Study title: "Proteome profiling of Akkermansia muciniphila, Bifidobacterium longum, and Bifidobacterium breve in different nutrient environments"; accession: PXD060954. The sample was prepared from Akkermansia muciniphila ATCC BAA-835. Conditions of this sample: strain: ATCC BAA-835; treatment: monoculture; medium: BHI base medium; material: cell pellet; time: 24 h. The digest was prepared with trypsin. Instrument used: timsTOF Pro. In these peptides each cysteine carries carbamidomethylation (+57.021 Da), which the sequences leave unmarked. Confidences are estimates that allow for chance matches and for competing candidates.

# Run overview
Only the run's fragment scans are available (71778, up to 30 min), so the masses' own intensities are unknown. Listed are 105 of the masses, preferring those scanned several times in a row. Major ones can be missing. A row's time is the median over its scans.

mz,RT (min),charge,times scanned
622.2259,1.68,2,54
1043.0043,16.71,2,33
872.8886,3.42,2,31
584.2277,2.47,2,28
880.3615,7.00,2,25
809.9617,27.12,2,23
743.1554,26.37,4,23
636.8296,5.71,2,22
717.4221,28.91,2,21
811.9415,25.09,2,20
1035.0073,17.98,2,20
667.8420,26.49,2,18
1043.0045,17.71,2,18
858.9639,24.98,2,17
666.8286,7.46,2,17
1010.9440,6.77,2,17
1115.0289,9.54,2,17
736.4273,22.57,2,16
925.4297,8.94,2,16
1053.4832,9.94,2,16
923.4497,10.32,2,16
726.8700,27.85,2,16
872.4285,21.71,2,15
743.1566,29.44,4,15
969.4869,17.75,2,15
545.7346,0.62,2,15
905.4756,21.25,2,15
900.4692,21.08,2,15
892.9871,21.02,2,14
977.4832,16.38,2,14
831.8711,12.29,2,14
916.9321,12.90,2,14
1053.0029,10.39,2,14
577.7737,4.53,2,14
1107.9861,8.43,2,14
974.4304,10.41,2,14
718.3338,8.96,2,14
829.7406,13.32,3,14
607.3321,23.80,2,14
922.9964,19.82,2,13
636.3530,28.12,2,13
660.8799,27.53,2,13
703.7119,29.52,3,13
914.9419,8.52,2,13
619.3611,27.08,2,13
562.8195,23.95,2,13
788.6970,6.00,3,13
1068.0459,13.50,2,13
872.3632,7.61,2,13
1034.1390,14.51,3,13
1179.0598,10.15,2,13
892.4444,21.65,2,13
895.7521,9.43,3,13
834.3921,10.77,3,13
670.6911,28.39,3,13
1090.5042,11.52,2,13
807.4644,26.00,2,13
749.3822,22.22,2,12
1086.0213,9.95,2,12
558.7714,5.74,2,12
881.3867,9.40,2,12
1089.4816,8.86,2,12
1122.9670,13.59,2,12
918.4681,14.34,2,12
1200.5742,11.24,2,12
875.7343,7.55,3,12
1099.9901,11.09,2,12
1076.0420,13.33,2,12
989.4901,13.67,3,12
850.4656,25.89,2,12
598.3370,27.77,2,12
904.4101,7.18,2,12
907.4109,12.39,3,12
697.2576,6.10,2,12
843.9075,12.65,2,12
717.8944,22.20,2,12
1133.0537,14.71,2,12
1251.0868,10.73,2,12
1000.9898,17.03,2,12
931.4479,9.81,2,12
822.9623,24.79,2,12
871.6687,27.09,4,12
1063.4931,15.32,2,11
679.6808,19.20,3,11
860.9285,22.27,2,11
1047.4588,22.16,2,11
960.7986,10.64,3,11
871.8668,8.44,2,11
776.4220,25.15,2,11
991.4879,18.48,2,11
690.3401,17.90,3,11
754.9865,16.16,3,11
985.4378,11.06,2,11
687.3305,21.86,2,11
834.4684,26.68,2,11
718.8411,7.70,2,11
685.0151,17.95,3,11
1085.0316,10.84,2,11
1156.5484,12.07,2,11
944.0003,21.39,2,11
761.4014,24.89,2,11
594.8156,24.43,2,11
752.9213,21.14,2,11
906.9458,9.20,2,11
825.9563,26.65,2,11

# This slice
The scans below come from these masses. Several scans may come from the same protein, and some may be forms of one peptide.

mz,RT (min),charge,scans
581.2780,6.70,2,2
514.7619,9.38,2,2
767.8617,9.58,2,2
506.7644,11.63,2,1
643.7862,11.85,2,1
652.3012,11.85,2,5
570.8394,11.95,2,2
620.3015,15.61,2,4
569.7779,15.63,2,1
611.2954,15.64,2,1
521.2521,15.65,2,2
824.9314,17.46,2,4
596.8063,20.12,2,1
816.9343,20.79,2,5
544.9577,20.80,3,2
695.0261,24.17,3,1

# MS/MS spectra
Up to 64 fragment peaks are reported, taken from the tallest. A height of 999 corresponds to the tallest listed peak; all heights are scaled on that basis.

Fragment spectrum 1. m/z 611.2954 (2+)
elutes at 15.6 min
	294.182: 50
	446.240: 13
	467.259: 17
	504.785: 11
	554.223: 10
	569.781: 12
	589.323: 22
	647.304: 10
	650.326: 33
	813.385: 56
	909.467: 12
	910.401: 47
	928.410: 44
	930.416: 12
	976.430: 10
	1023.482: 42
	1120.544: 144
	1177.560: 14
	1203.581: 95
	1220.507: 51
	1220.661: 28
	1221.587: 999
Match: unassigned

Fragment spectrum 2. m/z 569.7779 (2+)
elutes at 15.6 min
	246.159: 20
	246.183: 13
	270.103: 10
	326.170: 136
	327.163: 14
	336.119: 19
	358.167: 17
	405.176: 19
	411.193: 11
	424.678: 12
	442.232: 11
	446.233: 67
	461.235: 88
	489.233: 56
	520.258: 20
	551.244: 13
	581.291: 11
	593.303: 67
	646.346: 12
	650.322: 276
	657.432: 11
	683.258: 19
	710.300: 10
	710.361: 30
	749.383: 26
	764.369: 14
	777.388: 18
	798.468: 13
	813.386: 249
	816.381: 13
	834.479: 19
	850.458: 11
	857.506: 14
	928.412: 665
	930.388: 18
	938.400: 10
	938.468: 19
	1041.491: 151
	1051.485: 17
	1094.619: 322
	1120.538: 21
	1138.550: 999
Match: PIDYGFAEAR
Match probability: 99%
Marked peaks: 1138.550 [precursor], 928.412 [y8], 650.322 [y6], 813.386 [y7], 1041.491 [y9], 326.170 [b3], 461.235 [a4], 593.303 [y5], 446.233 [y4], 489.233 [b4], 405.176 [int GFAE], 336.119 [int DYG], 358.167 [y3-NH3]

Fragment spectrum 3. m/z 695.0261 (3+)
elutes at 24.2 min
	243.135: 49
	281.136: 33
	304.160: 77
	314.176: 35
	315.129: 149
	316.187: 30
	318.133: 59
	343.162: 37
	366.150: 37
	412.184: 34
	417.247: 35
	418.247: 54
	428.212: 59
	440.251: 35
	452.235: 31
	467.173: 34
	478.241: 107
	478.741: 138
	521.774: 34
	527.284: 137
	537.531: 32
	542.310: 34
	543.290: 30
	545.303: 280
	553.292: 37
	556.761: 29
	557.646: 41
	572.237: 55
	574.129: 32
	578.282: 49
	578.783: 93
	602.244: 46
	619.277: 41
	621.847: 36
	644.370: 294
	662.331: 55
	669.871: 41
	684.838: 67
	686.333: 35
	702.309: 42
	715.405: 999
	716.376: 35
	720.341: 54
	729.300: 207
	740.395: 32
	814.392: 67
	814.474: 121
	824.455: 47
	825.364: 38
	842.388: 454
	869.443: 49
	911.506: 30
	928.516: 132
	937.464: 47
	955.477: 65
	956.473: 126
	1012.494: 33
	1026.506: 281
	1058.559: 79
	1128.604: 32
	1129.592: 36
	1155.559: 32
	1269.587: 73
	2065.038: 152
Match: SPETDAQLIAENVAVQLER
Match probability: 99%
Marked peaks: 715.405 [y6], 842.388 [b8], 644.370 [y5], 1026.506 [b10], 545.303 [y4], 729.300 [b7], 315.129 [int DAQ], 527.284 [y4-H2O], 928.516 [y8], 814.474 [y7], 304.160 [y2], 1269.587 [b12], 814.392 [a8], 955.477 [b9], 428.212 [int DAQL], 243.135 [int LE], 937.464 [b9-H2O], 825.364 [b8-NH3], 343.162 [int ENV], 314.176 [y5-NH3++], 417.247 [y3], 1155.559 [b11], 1128.604 [y10], 911.506 [y8-NH3]

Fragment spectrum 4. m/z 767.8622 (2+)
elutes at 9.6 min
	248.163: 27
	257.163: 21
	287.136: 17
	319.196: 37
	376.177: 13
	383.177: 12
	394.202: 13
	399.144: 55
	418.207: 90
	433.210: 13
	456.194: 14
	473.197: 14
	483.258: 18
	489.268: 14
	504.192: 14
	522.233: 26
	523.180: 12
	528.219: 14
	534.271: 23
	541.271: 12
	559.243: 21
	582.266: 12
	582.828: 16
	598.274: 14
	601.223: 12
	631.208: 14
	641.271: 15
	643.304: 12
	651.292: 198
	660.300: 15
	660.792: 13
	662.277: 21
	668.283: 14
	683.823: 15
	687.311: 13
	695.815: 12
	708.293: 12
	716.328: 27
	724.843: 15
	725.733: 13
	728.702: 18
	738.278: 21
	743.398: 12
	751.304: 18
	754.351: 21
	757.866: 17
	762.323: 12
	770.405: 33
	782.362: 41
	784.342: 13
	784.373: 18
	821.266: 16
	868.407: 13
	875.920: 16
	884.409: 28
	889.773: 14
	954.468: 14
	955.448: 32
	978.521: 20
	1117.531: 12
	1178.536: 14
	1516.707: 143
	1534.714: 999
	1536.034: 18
Match: SKW[Oxidation]YATGQDYATK
Match probability: 85%
Marked peaks: 1534.714 [precursor], 651.292 [y11-H2O++], 418.207 [b3], 782.362 [y7], 319.196 [y3], 248.163 [y2], 660.300 [y11++], 954.468 [y9], 433.210 [y8-H2O++], 1117.531 [y10], 383.177 [y7-NH3++]

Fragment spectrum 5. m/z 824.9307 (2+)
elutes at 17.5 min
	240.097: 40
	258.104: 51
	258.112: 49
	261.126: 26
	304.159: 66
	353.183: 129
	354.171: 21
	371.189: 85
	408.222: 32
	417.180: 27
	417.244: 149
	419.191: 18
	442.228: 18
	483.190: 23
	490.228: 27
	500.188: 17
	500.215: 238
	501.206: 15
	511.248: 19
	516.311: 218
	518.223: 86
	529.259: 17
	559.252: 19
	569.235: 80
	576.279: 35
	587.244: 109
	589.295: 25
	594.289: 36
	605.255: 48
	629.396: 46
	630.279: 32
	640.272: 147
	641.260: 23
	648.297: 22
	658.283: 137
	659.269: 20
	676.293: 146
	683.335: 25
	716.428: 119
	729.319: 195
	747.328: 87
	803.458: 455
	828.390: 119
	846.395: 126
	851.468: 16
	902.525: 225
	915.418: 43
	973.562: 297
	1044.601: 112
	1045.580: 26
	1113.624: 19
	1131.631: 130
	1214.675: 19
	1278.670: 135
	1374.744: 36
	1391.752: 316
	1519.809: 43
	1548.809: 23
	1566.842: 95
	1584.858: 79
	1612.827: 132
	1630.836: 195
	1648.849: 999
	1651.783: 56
Match: EQLM[Oxidation]SAAVSSIVIER
Match probability: 99%
Marked peaks: 1648.849 [precursor], 803.458 [y7], 1391.752 [y13], 973.562 [y9], 500.215 [b4-H2O], 902.525 [y8], 516.311 [y4], 729.319 [b7-H2O], 417.244 [y3], 676.293 [b6], 658.283 [b6-H2O], 1278.670 [y12], 1131.631 [y11], 353.183 [b3-H2O], 846.395 [b8], 828.390 [b8-H2O], 716.428 [y6], 1044.601 [y10], 587.244 [b5-H2O], 747.328 [b7], 518.223 [b4], 371.189 [b3], 304.159 [y2], 258.104 [b2], 605.255 [b5], 629.396 [y5], 1519.809 [y14], 915.418 [b9-H2O], 240.097 [b2-H2O], 490.228 [a4], 261.126 [int LM[Oxidation]], 683.335 [b7-CH4SO], 648.297 [a6], 659.269 [b6-NH3], 1214.675 [y12-CH4SO], 1113.624 [y11-H2O], 419.191 [int LM[Oxidation]SA]

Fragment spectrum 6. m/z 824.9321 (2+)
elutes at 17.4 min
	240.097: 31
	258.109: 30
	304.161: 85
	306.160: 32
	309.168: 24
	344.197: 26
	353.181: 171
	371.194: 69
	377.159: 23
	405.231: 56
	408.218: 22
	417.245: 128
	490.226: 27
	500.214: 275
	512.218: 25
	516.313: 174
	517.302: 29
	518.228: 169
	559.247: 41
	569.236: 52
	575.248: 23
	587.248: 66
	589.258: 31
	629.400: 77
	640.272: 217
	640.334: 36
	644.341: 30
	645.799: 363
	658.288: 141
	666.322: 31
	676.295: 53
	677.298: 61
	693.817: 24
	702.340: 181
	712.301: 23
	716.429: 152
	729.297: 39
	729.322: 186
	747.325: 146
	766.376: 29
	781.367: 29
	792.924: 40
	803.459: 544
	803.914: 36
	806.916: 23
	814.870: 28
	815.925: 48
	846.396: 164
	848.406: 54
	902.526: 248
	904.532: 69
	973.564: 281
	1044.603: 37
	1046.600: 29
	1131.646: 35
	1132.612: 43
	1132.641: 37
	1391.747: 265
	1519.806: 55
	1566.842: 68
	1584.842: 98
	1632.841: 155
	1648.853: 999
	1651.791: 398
The same precursor as scan 5 and at about the same time. The peaks in common include scan 5's y6, y7, y8, y9, y10, y11, y13 and y14.
Match: EQLM[Oxidation]SAAVSSIVIER
Match probability: 99%
Marked peaks: 1648.853 [precursor], 803.459 [y7], 973.564 [y9], 500.214 [b4-H2O], 1391.747 [y13], 902.526 [y8], 729.322 [b7-H2O], 516.313 [y4], 353.181 [b3-H2O], 518.228 [b4], 846.396 [b8], 716.429 [y6], 747.325 [b7], 658.288 [b6-H2O], 417.245 [y3], 304.161 [y2], 629.400 [y5], 371.194 [b3], 587.248 [b5-H2O], 1519.806 [y14], 676.295 [b6], 815.925 [precursor-H2O++], 1044.603 [y10], 1132.641 [y11 isotope], 1131.646 [y11], 240.097 [b2-H2O], 258.109 [b2]

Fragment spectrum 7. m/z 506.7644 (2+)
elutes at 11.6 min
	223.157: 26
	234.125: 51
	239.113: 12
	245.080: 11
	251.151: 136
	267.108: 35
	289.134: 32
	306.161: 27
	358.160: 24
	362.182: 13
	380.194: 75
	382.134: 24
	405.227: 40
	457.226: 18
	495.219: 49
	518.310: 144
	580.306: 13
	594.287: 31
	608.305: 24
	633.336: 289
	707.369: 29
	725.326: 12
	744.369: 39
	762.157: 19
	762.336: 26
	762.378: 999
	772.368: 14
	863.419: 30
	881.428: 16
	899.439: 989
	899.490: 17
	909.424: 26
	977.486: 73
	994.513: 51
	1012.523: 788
Match: LHEDLVMR
Match probability: 99%
Marked peaks: 762.378 [y6], 899.439 [y7], 1012.523 [precursor], 633.336 [y5], 518.310 [y4], 251.151 [b2], 380.194 [b3], 495.219 [b4], 405.227 [y3], 744.369 [y6-H2O], 267.108 [int HE], 289.134 [y2-NH3], 707.369 [b6], 306.161 [y2], 223.157 [a2], 382.134 [int HED], 608.305 [b5], 358.160 [int EDL], 457.226 [int EDLV], 881.428 [y7-H2O], 580.306 [a5], 362.182 [b3-H2O], 239.113 [int HE-CO]

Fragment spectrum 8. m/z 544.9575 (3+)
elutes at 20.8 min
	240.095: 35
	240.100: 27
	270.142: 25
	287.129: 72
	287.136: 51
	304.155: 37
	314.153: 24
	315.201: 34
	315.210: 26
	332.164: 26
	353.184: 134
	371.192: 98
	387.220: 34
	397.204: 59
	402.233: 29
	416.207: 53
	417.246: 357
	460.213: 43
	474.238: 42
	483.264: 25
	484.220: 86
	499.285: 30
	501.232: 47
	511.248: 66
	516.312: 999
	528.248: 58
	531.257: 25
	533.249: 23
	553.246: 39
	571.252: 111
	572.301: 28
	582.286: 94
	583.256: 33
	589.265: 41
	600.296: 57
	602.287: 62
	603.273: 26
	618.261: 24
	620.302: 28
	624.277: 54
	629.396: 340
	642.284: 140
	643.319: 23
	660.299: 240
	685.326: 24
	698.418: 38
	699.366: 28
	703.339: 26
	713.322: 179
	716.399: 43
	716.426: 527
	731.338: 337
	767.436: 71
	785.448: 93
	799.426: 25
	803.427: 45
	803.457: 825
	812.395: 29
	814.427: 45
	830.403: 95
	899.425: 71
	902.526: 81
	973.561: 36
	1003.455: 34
Relative to scan 5, the neutral mass is about 16.00 Da lighter. Recurring here: scan 5's b3, y3, y4, y5, y6, y7, y8 and y9. Moved by the same mass: that scan's b5 to 589.265, b6 to 660.299, b7 to 731.338, b8 to 830.403.
Match: EQLMSAAVSSIVIER
Match probability: 99%
Marked peaks: 516.312 [y4], 803.457 [y7], 716.426 [y6], 417.246 [y3], 629.396 [y5], 731.338 [b7], 660.299 [b6], 713.322 [b7-H2O], 642.284 [b6-H2O], 353.184 [b3-H2O], 571.252 [b5-H2O], 371.192 [b3], 830.403 [b8], 785.448 [y7-H2O], 484.220 [b4-H2O], 902.526 [y8], 899.425 [b9-H2O], 287.136 [y2-NH3], 589.265 [b5], 698.418 [y6-H2O], 973.561 [y9], 387.220 [int VSSI], 315.201 [y5++], 499.285 [y4-NH3], 812.395 [b8-H2O], 402.233 [y7++], 240.100 [b2-H2O], 332.164 [int LMS], 703.339 [a7], 314.153 [int LMS-H2O]

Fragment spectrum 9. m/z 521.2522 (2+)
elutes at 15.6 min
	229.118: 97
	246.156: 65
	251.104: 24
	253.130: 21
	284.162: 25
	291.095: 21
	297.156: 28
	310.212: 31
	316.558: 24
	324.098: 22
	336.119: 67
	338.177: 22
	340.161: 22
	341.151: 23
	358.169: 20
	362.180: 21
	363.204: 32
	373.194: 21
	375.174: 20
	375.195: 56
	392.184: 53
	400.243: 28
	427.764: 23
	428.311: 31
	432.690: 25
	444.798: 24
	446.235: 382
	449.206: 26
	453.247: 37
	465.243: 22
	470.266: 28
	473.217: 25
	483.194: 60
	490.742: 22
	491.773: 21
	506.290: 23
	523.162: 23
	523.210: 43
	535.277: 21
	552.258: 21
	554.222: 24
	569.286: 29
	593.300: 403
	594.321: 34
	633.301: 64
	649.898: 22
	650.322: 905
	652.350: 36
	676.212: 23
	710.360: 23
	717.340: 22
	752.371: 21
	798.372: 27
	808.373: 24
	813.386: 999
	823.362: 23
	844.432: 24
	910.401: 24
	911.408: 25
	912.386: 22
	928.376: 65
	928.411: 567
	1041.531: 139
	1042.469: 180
Relative to scan 2, the neutral mass is about 97.05 Da lighter. Recurring here: scan 2's y4, y5, y6, y7 and y8. Shifted by that mass: scan 2's b3 to 229.118 (b2 here), b4 to 392.184 (b3 here).
Match: IDYGFAEAR
Match probability: 99%
Marked peaks: 813.386 [y7], 650.322 [y6], 928.411 [y8], 593.300 [y5], 446.235 [y4], 229.118 [b2], 336.119 [int DYG], 246.156 [y2], 633.301 [y6-NH3], 375.195 [y3], 392.184 [b3], 297.156 [y5++], 449.206 [b4], 911.408 [y8-NH3], 910.401 [y8-H2O], 358.169 [y3-NH3]

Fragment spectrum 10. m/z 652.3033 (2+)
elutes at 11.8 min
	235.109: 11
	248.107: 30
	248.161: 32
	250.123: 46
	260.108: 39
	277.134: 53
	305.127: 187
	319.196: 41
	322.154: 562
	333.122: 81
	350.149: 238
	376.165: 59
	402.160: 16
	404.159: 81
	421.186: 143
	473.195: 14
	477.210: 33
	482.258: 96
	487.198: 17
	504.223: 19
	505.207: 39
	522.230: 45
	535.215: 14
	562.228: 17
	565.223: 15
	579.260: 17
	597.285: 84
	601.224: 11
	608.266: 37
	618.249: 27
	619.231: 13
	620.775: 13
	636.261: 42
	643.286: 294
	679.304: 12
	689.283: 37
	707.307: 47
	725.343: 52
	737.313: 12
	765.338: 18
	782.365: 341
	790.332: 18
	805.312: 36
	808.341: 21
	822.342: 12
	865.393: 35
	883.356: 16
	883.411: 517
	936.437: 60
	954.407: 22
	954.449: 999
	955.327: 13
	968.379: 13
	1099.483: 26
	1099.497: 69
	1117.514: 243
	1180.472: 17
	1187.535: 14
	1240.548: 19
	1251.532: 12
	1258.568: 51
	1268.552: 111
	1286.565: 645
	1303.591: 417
Relative to scan 4, this peptide measures about 231.12 Da lighter. Recurring here: scan 4's y2, y3, y7, y9 and y10.
Match: WYATGQDYATK
Match probability: 90%
Marked peaks: 954.449 [y9], 322.154 [a2], 883.411 [y8], 1303.591 [precursor], 782.365 [y7], 643.286 [precursor-H2O++], 1117.514 [y10], 350.149 [b2], 421.186 [b3], 482.258 [y4], 597.285 [y5], 1099.497 [y10-H2O], 936.437 [y9-H2O], 725.343 [y6], 707.307 [b6], 522.230 [b4], 319.196 [y3], 805.312 [b7-NH3], 865.393 [y8-H2O], 248.161 [y2], 504.223 [b4-H2O], 765.338 [y7-NH3], 579.260 [b5], 402.160 [int TGQD], 968.379 [b8-NH3], 822.342 [b7], 235.109 [int YA]

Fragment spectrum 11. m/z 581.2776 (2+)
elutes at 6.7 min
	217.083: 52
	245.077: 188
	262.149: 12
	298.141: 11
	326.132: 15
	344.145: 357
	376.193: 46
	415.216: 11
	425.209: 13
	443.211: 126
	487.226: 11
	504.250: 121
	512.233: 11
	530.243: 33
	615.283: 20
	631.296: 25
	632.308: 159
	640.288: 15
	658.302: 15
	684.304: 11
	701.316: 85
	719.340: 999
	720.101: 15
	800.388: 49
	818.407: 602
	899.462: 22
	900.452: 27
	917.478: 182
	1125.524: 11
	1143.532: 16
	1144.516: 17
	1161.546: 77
Match: DEVVSQQNSR
Match probability: 99%
Marked peaks: 719.340 [y6], 818.407 [y7], 344.145 [b3], 245.077 [b2], 917.478 [y8], 632.308 [y5], 443.211 [b4], 504.250 [y4], 1161.546 [precursor], 217.083 [a2], 376.193 [y3], 530.243 [b5], 900.452 [y8-NH3], 899.462 [y8-H2O], 615.283 [y5-NH3], 658.302 [b6], 326.132 [b3-H2O], 640.288 [b6-H2O], 262.149 [y2], 487.226 [y4-NH3], 415.216 [a4], 512.233 [b5-H2O]

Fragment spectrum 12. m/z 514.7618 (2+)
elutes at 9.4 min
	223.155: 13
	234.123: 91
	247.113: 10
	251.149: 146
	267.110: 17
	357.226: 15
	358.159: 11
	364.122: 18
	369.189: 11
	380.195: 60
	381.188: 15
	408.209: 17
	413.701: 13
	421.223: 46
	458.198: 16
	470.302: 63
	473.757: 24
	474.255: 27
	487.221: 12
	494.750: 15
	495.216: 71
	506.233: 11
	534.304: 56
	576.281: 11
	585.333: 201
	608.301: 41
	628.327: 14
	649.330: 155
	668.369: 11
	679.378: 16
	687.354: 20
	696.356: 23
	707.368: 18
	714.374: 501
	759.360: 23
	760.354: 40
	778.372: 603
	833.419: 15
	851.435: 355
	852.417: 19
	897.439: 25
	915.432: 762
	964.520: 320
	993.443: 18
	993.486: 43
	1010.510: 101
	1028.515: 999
Compared with scan 7, the neutral mass is about 15.99 Da heavier. Recurring here: that scan's b2, b3, b4, b5 and b6. Shifted by that mass: that scan's y3 to 421.223, y4 to 534.304, y5 to 649.330, y6 to 778.372, y7 to 915.432.
Match: LHEDLVM[Oxidation]R
Match probability: 99%
Marked peaks: 1028.515 [precursor], 915.432 [y7], 778.372 [y6], 714.374 [y6-CH4SO], 851.435 [y7-CH4SO], 585.333 [y5-CH4SO], 649.330 [y5], 251.149 [b2], 495.216 [b4], 470.302 [y4-CH4SO], 380.195 [b3], 534.304 [y4], 421.223 [y3], 608.301 [b5], 707.368 [b6], 679.378 [a6], 223.155 [a2], 358.159 [int EDL]

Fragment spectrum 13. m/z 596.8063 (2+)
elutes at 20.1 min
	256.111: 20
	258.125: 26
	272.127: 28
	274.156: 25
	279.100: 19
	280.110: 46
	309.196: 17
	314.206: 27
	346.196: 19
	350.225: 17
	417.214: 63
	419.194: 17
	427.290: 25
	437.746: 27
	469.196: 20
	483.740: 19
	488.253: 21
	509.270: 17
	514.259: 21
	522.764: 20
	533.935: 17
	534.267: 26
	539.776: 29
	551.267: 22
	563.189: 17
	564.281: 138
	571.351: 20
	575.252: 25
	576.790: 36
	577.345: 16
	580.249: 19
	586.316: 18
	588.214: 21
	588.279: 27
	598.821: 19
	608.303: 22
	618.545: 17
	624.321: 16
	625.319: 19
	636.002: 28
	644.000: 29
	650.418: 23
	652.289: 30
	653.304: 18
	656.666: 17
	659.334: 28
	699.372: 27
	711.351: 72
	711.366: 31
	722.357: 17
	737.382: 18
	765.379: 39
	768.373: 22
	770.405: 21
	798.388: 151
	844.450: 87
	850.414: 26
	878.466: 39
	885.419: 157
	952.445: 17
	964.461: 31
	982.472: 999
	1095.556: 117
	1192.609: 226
Match: no reliable match

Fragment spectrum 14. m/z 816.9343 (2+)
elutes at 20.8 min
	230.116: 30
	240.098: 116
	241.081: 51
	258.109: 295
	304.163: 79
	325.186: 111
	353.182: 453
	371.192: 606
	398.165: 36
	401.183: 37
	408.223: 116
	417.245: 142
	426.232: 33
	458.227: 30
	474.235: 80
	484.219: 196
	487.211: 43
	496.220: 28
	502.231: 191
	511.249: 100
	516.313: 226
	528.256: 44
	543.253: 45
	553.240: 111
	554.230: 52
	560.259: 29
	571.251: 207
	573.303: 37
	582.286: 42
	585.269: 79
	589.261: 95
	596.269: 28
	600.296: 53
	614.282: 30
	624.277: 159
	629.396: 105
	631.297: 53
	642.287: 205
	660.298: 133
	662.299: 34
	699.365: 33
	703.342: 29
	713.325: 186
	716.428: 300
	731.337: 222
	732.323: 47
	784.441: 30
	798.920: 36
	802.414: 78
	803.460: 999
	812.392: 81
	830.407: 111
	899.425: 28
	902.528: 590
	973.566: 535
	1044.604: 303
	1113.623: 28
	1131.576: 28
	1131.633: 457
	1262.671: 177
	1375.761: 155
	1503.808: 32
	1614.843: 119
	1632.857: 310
Same neutral mass as scan 8, at another charge and at about the same time. Shared peaks include that scan's b8, y3, y4, y5, y6, y7, y8 and y9.
Match: EQLMSAAVSSIVIER
Match probability: 99%
Marked peaks: 803.460 [y7], 371.192 [b3], 902.528 [y8], 973.566 [y9], 1131.633 [y11], 353.182 [b3-H2O], 1632.857 [precursor], 1044.604 [y10], 716.428 [y6], 258.109 [b2], 516.313 [y4], 731.337 [b7], 571.251 [b5-H2O], 642.287 [b6-H2O], 484.219 [b4-H2O], 502.231 [b4], 713.325 [b7-H2O], 1262.671 [y12], 1375.761 [y13], 417.245 [y3], 660.298 [b6], 240.098 [b2-H2O], 830.407 [b8], 629.396 [y5], 589.261 [b5], 812.392 [b8-H2O], 474.235 [a4], 304.163 [y2], 802.414 [a8], 241.081 [b2-NH3], 1503.808 [y14], 230.116 [a2], 703.342 [a7], 1113.623 [y11-H2O], 899.425 [b9-H2O]

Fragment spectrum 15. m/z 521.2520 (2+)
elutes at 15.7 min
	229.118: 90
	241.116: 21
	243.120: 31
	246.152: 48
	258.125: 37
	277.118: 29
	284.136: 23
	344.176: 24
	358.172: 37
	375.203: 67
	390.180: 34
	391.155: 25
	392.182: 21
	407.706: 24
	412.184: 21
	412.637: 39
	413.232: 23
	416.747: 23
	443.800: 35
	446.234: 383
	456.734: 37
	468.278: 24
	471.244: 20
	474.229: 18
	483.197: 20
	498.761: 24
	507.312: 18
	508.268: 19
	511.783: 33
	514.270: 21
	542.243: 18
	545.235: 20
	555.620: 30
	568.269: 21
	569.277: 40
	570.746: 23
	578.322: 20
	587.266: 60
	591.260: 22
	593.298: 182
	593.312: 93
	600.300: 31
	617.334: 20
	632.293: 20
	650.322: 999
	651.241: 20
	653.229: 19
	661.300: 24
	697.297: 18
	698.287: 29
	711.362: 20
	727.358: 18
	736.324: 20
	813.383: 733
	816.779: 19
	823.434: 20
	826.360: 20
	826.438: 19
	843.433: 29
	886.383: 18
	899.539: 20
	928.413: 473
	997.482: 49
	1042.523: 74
Same precursor as scan 9 and at about the same time. Recurring here: scan 9's b3, y2, y3, y4, y5, y6, y7 and y8.
Match: IDYGFAEAR
Match probability: 99%
Marked peaks: 650.322 [y6], 813.383 [y7], 928.413 [y8], 446.234 [y4], 593.298 [y5], 229.118 [b2], 375.203 [y3], 246.152 [y2], 358.172 [y3-NH3], 392.182 [b3]

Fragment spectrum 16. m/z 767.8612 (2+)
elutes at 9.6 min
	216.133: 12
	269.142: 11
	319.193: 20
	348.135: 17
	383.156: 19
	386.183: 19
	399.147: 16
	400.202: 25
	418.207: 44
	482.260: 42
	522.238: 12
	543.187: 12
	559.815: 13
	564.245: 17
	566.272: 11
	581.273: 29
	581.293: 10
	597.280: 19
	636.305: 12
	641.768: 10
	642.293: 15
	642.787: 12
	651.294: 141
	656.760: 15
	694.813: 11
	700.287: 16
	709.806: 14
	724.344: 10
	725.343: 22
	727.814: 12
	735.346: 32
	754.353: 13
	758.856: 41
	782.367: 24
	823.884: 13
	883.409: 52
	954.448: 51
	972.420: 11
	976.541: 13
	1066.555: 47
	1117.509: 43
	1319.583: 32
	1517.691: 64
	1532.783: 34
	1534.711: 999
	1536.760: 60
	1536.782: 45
Same precursor as scan 4 and at about the same time. The peaks in common include that scan's b3, y3, y7, y9 and y10.
Match: SKW[Oxidation]YATGQDYATK
Match probability: 90%
Marked peaks: 1534.711 [precursor], 651.294 [y11-H2O++], 883.409 [y8], 954.448 [y9], 418.207 [b3], 1117.509 [y10], 482.260 [y4], 758.856 [precursor-H2O++], 1319.583 [y11], 735.346 [b6-H2O], 581.273 [b4], 400.202 [b3-H2O], 782.367 [y7], 725.343 [y6], 319.193 [y3], 597.280 [y5], 564.245 [b4-NH3], 216.133 [b2], 694.813 [b12++], 724.344 [y12++]

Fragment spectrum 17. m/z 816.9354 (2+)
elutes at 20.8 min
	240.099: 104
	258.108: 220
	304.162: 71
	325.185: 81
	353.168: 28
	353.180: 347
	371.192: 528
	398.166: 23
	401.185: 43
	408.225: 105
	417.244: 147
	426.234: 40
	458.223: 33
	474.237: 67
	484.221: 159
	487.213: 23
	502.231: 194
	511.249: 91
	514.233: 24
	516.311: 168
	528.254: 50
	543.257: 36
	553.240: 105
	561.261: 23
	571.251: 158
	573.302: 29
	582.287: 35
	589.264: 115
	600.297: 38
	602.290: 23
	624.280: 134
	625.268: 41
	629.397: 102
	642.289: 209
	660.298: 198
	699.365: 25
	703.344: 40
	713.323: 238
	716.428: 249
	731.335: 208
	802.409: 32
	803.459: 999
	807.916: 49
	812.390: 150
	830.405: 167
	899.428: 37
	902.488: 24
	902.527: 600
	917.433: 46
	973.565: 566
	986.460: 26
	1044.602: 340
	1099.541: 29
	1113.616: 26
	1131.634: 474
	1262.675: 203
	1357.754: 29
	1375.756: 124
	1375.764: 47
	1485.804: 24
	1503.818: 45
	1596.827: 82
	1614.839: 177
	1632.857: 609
Same precursor as scan 14 and at about the same time. Recurring here: scan 14's y7, y8, y9, y10, y11, y12, y13 and y14.
Match: EQLMSAAVSSIVIER
Match probability: 99%
Marked peaks: 803.459 [y7], 1632.857 [precursor], 902.527 [y8], 973.565 [y9], 371.192 [b3], 1131.634 [y11], 353.180 [b3-H2O], 1044.602 [y10], 716.428 [y6], 713.323 [b7-H2O], 258.108 [b2], 642.289 [b6-H2O], 731.335 [b7], 1262.675 [y12], 660.298 [b6], 502.231 [b4], 516.311 [y4], 830.405 [b8], 484.221 [b4-H2O], 571.251 [b5-H2O], 812.390 [b8-H2O], 417.244 [y3], 589.264 [b5], 240.099 [b2-H2O], 629.397 [y5], 304.162 [y2], 474.237 [a4], 1375.764 [y13], 917.433 [b9], 1503.818 [y14], 703.344 [a7], 899.428 [b9-H2O], 802.409 [a8], 1357.754 [y13-H2O], 1099.541 [b11-H2O], 1113.616 [y11-H2O], 986.460 [b10-H2O], 1485.804 [y14-H2O]

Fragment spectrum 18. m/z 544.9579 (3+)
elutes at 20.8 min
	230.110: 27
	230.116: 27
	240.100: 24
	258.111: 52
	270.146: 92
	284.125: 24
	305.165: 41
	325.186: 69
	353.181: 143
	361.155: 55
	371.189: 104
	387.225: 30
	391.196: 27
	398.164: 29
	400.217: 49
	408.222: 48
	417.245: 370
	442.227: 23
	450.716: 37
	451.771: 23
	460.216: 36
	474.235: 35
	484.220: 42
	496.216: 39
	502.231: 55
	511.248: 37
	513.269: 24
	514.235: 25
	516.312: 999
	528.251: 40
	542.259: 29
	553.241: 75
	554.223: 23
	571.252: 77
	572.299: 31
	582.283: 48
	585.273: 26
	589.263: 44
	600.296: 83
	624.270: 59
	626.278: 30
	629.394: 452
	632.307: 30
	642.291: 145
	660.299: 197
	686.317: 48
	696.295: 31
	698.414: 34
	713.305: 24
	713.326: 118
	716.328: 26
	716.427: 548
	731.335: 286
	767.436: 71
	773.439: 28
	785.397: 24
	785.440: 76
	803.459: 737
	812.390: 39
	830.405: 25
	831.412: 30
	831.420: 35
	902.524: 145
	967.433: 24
The same precursor as scan 8 and at about the same time. Recurring here: that scan's b7, b8, y3, y4, y5, y6, y7 and y8.
Match: EQLMSAAVSSIVIER
Match probability: 99%
Marked peaks: 516.312 [y4], 803.459 [y7], 716.427 [y6], 629.394 [y5], 417.245 [y3], 731.335 [b7], 660.299 [b6], 902.524 [y8], 642.291 [b6-H2O], 353.181 [b3-H2O], 713.326 [b7-H2O], 371.189 [b3], 571.252 [b5-H2O], 361.155 [int MSAA], 502.231 [b4], 400.217 [y3-NH3], 589.263 [b5], 484.220 [b4-H2O], 812.390 [b8-H2O], 474.235 [a4], 698.414 [y6-H2O], 387.225 [int VSSI], 632.307 [a6], 830.405 [b8], 240.100 [b2-H2O], 451.771 [y8++]

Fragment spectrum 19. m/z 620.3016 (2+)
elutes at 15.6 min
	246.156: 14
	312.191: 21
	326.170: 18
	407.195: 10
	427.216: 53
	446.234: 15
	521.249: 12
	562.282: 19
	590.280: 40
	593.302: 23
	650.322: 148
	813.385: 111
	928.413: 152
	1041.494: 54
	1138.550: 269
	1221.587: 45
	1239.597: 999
Against scan 2, this peptide measures about 101.05 Da heavier. Recurring here: scan 2's y4, y5, y6, y7, y8 and y9. Shifted by that mass: scan 2's b3 to 427.216 (b4 here), b4 to 590.280 (b5 here).
Match: TPIDYGFAEAR
Match probability: 99%
Marked peaks: 1239.597 [precursor], 1138.550 [y10], 928.413 [y8], 650.322 [y6], 813.385 [y7], 1041.494 [y9], 427.216 [b4], 590.280 [b5], 593.302 [y5], 312.191 [b3], 562.282 [a5], 326.170 [int PID], 446.234 [y4], 246.156 [y2], 521.249 [y9++], 407.195 [y7++]

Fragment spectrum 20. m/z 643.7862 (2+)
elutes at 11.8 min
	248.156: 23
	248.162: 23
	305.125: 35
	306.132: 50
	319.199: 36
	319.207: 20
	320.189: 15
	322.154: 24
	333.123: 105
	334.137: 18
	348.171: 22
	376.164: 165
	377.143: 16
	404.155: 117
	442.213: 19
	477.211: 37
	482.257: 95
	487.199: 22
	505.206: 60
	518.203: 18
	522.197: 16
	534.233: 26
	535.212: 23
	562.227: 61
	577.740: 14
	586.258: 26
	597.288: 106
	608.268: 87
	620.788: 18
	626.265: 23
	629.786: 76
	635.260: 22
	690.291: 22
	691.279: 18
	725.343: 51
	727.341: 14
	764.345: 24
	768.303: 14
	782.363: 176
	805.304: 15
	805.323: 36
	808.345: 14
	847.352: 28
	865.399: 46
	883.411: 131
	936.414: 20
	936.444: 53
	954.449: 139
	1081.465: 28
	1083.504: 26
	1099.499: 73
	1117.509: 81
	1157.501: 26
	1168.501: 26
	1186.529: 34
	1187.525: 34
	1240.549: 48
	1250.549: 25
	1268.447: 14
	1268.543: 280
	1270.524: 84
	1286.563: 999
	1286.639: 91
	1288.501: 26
Match: none found

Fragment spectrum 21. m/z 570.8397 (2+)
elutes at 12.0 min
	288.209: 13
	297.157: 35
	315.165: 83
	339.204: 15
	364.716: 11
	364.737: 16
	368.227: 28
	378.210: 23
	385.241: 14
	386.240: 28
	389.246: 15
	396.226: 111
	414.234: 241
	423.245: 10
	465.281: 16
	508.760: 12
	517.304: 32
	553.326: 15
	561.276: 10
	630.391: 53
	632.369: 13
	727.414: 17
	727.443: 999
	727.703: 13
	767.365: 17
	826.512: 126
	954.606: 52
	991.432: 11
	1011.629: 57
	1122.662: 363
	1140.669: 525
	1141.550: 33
Match: EGKVPLQTLR
Match probability: 99%
Marked peaks: 727.443 [y6], 1140.669 [precursor], 414.234 [b4], 826.512 [y7], 396.226 [b4-H2O], 315.165 [b3], 1011.629 [y9], 630.391 [y5], 954.606 [y8], 297.157 [b3-H2O], 517.304 [y4], 386.240 [a4], 389.246 [y3], 339.204 [int PLQ]

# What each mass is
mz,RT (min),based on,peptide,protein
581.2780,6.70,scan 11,DEVVSQQNSR,rpsC
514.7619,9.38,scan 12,LHEDLVM[Oxidation]R,rpsC
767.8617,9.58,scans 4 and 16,SKW[Oxidation]YATGQDYATK,rpsC
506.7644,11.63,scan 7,LHEDLVMR,rpsC
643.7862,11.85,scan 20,not assigned,-
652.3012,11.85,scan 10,WYATGQDYATK,rpsC
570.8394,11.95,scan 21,EGKVPLQTLR,rpsC
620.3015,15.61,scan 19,TPIDYGFAEAR,rpsC
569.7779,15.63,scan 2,PIDYGFAEAR,rpsC
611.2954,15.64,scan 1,not assigned,-
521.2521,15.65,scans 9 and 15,IDYGFAEAR,rpsC
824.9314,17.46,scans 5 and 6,EQLM[Oxidation]SAAVSSIVIER,rpsC
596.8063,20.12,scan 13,not assigned,-
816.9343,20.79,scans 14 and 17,EQLMSAAVSSIVIER,rpsC
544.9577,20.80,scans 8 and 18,EQLMSAAVSSIVIER,rpsC
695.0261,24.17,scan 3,SPETDAQLIAENVAVQLER,rpsC

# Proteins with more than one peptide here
- Scans 2, 3, 4, 5, 6, 7, 8, 9, 10, 11, 12, 14, 15, 16, 17, 18, 19 and 21: 10 peptides of Small ribosomal subunit protein uS3 (rpsC, B2UMT3). These scans cover residues 20-40, 45-59, 110-128, 172-192 and 208-217 of its 229 residues.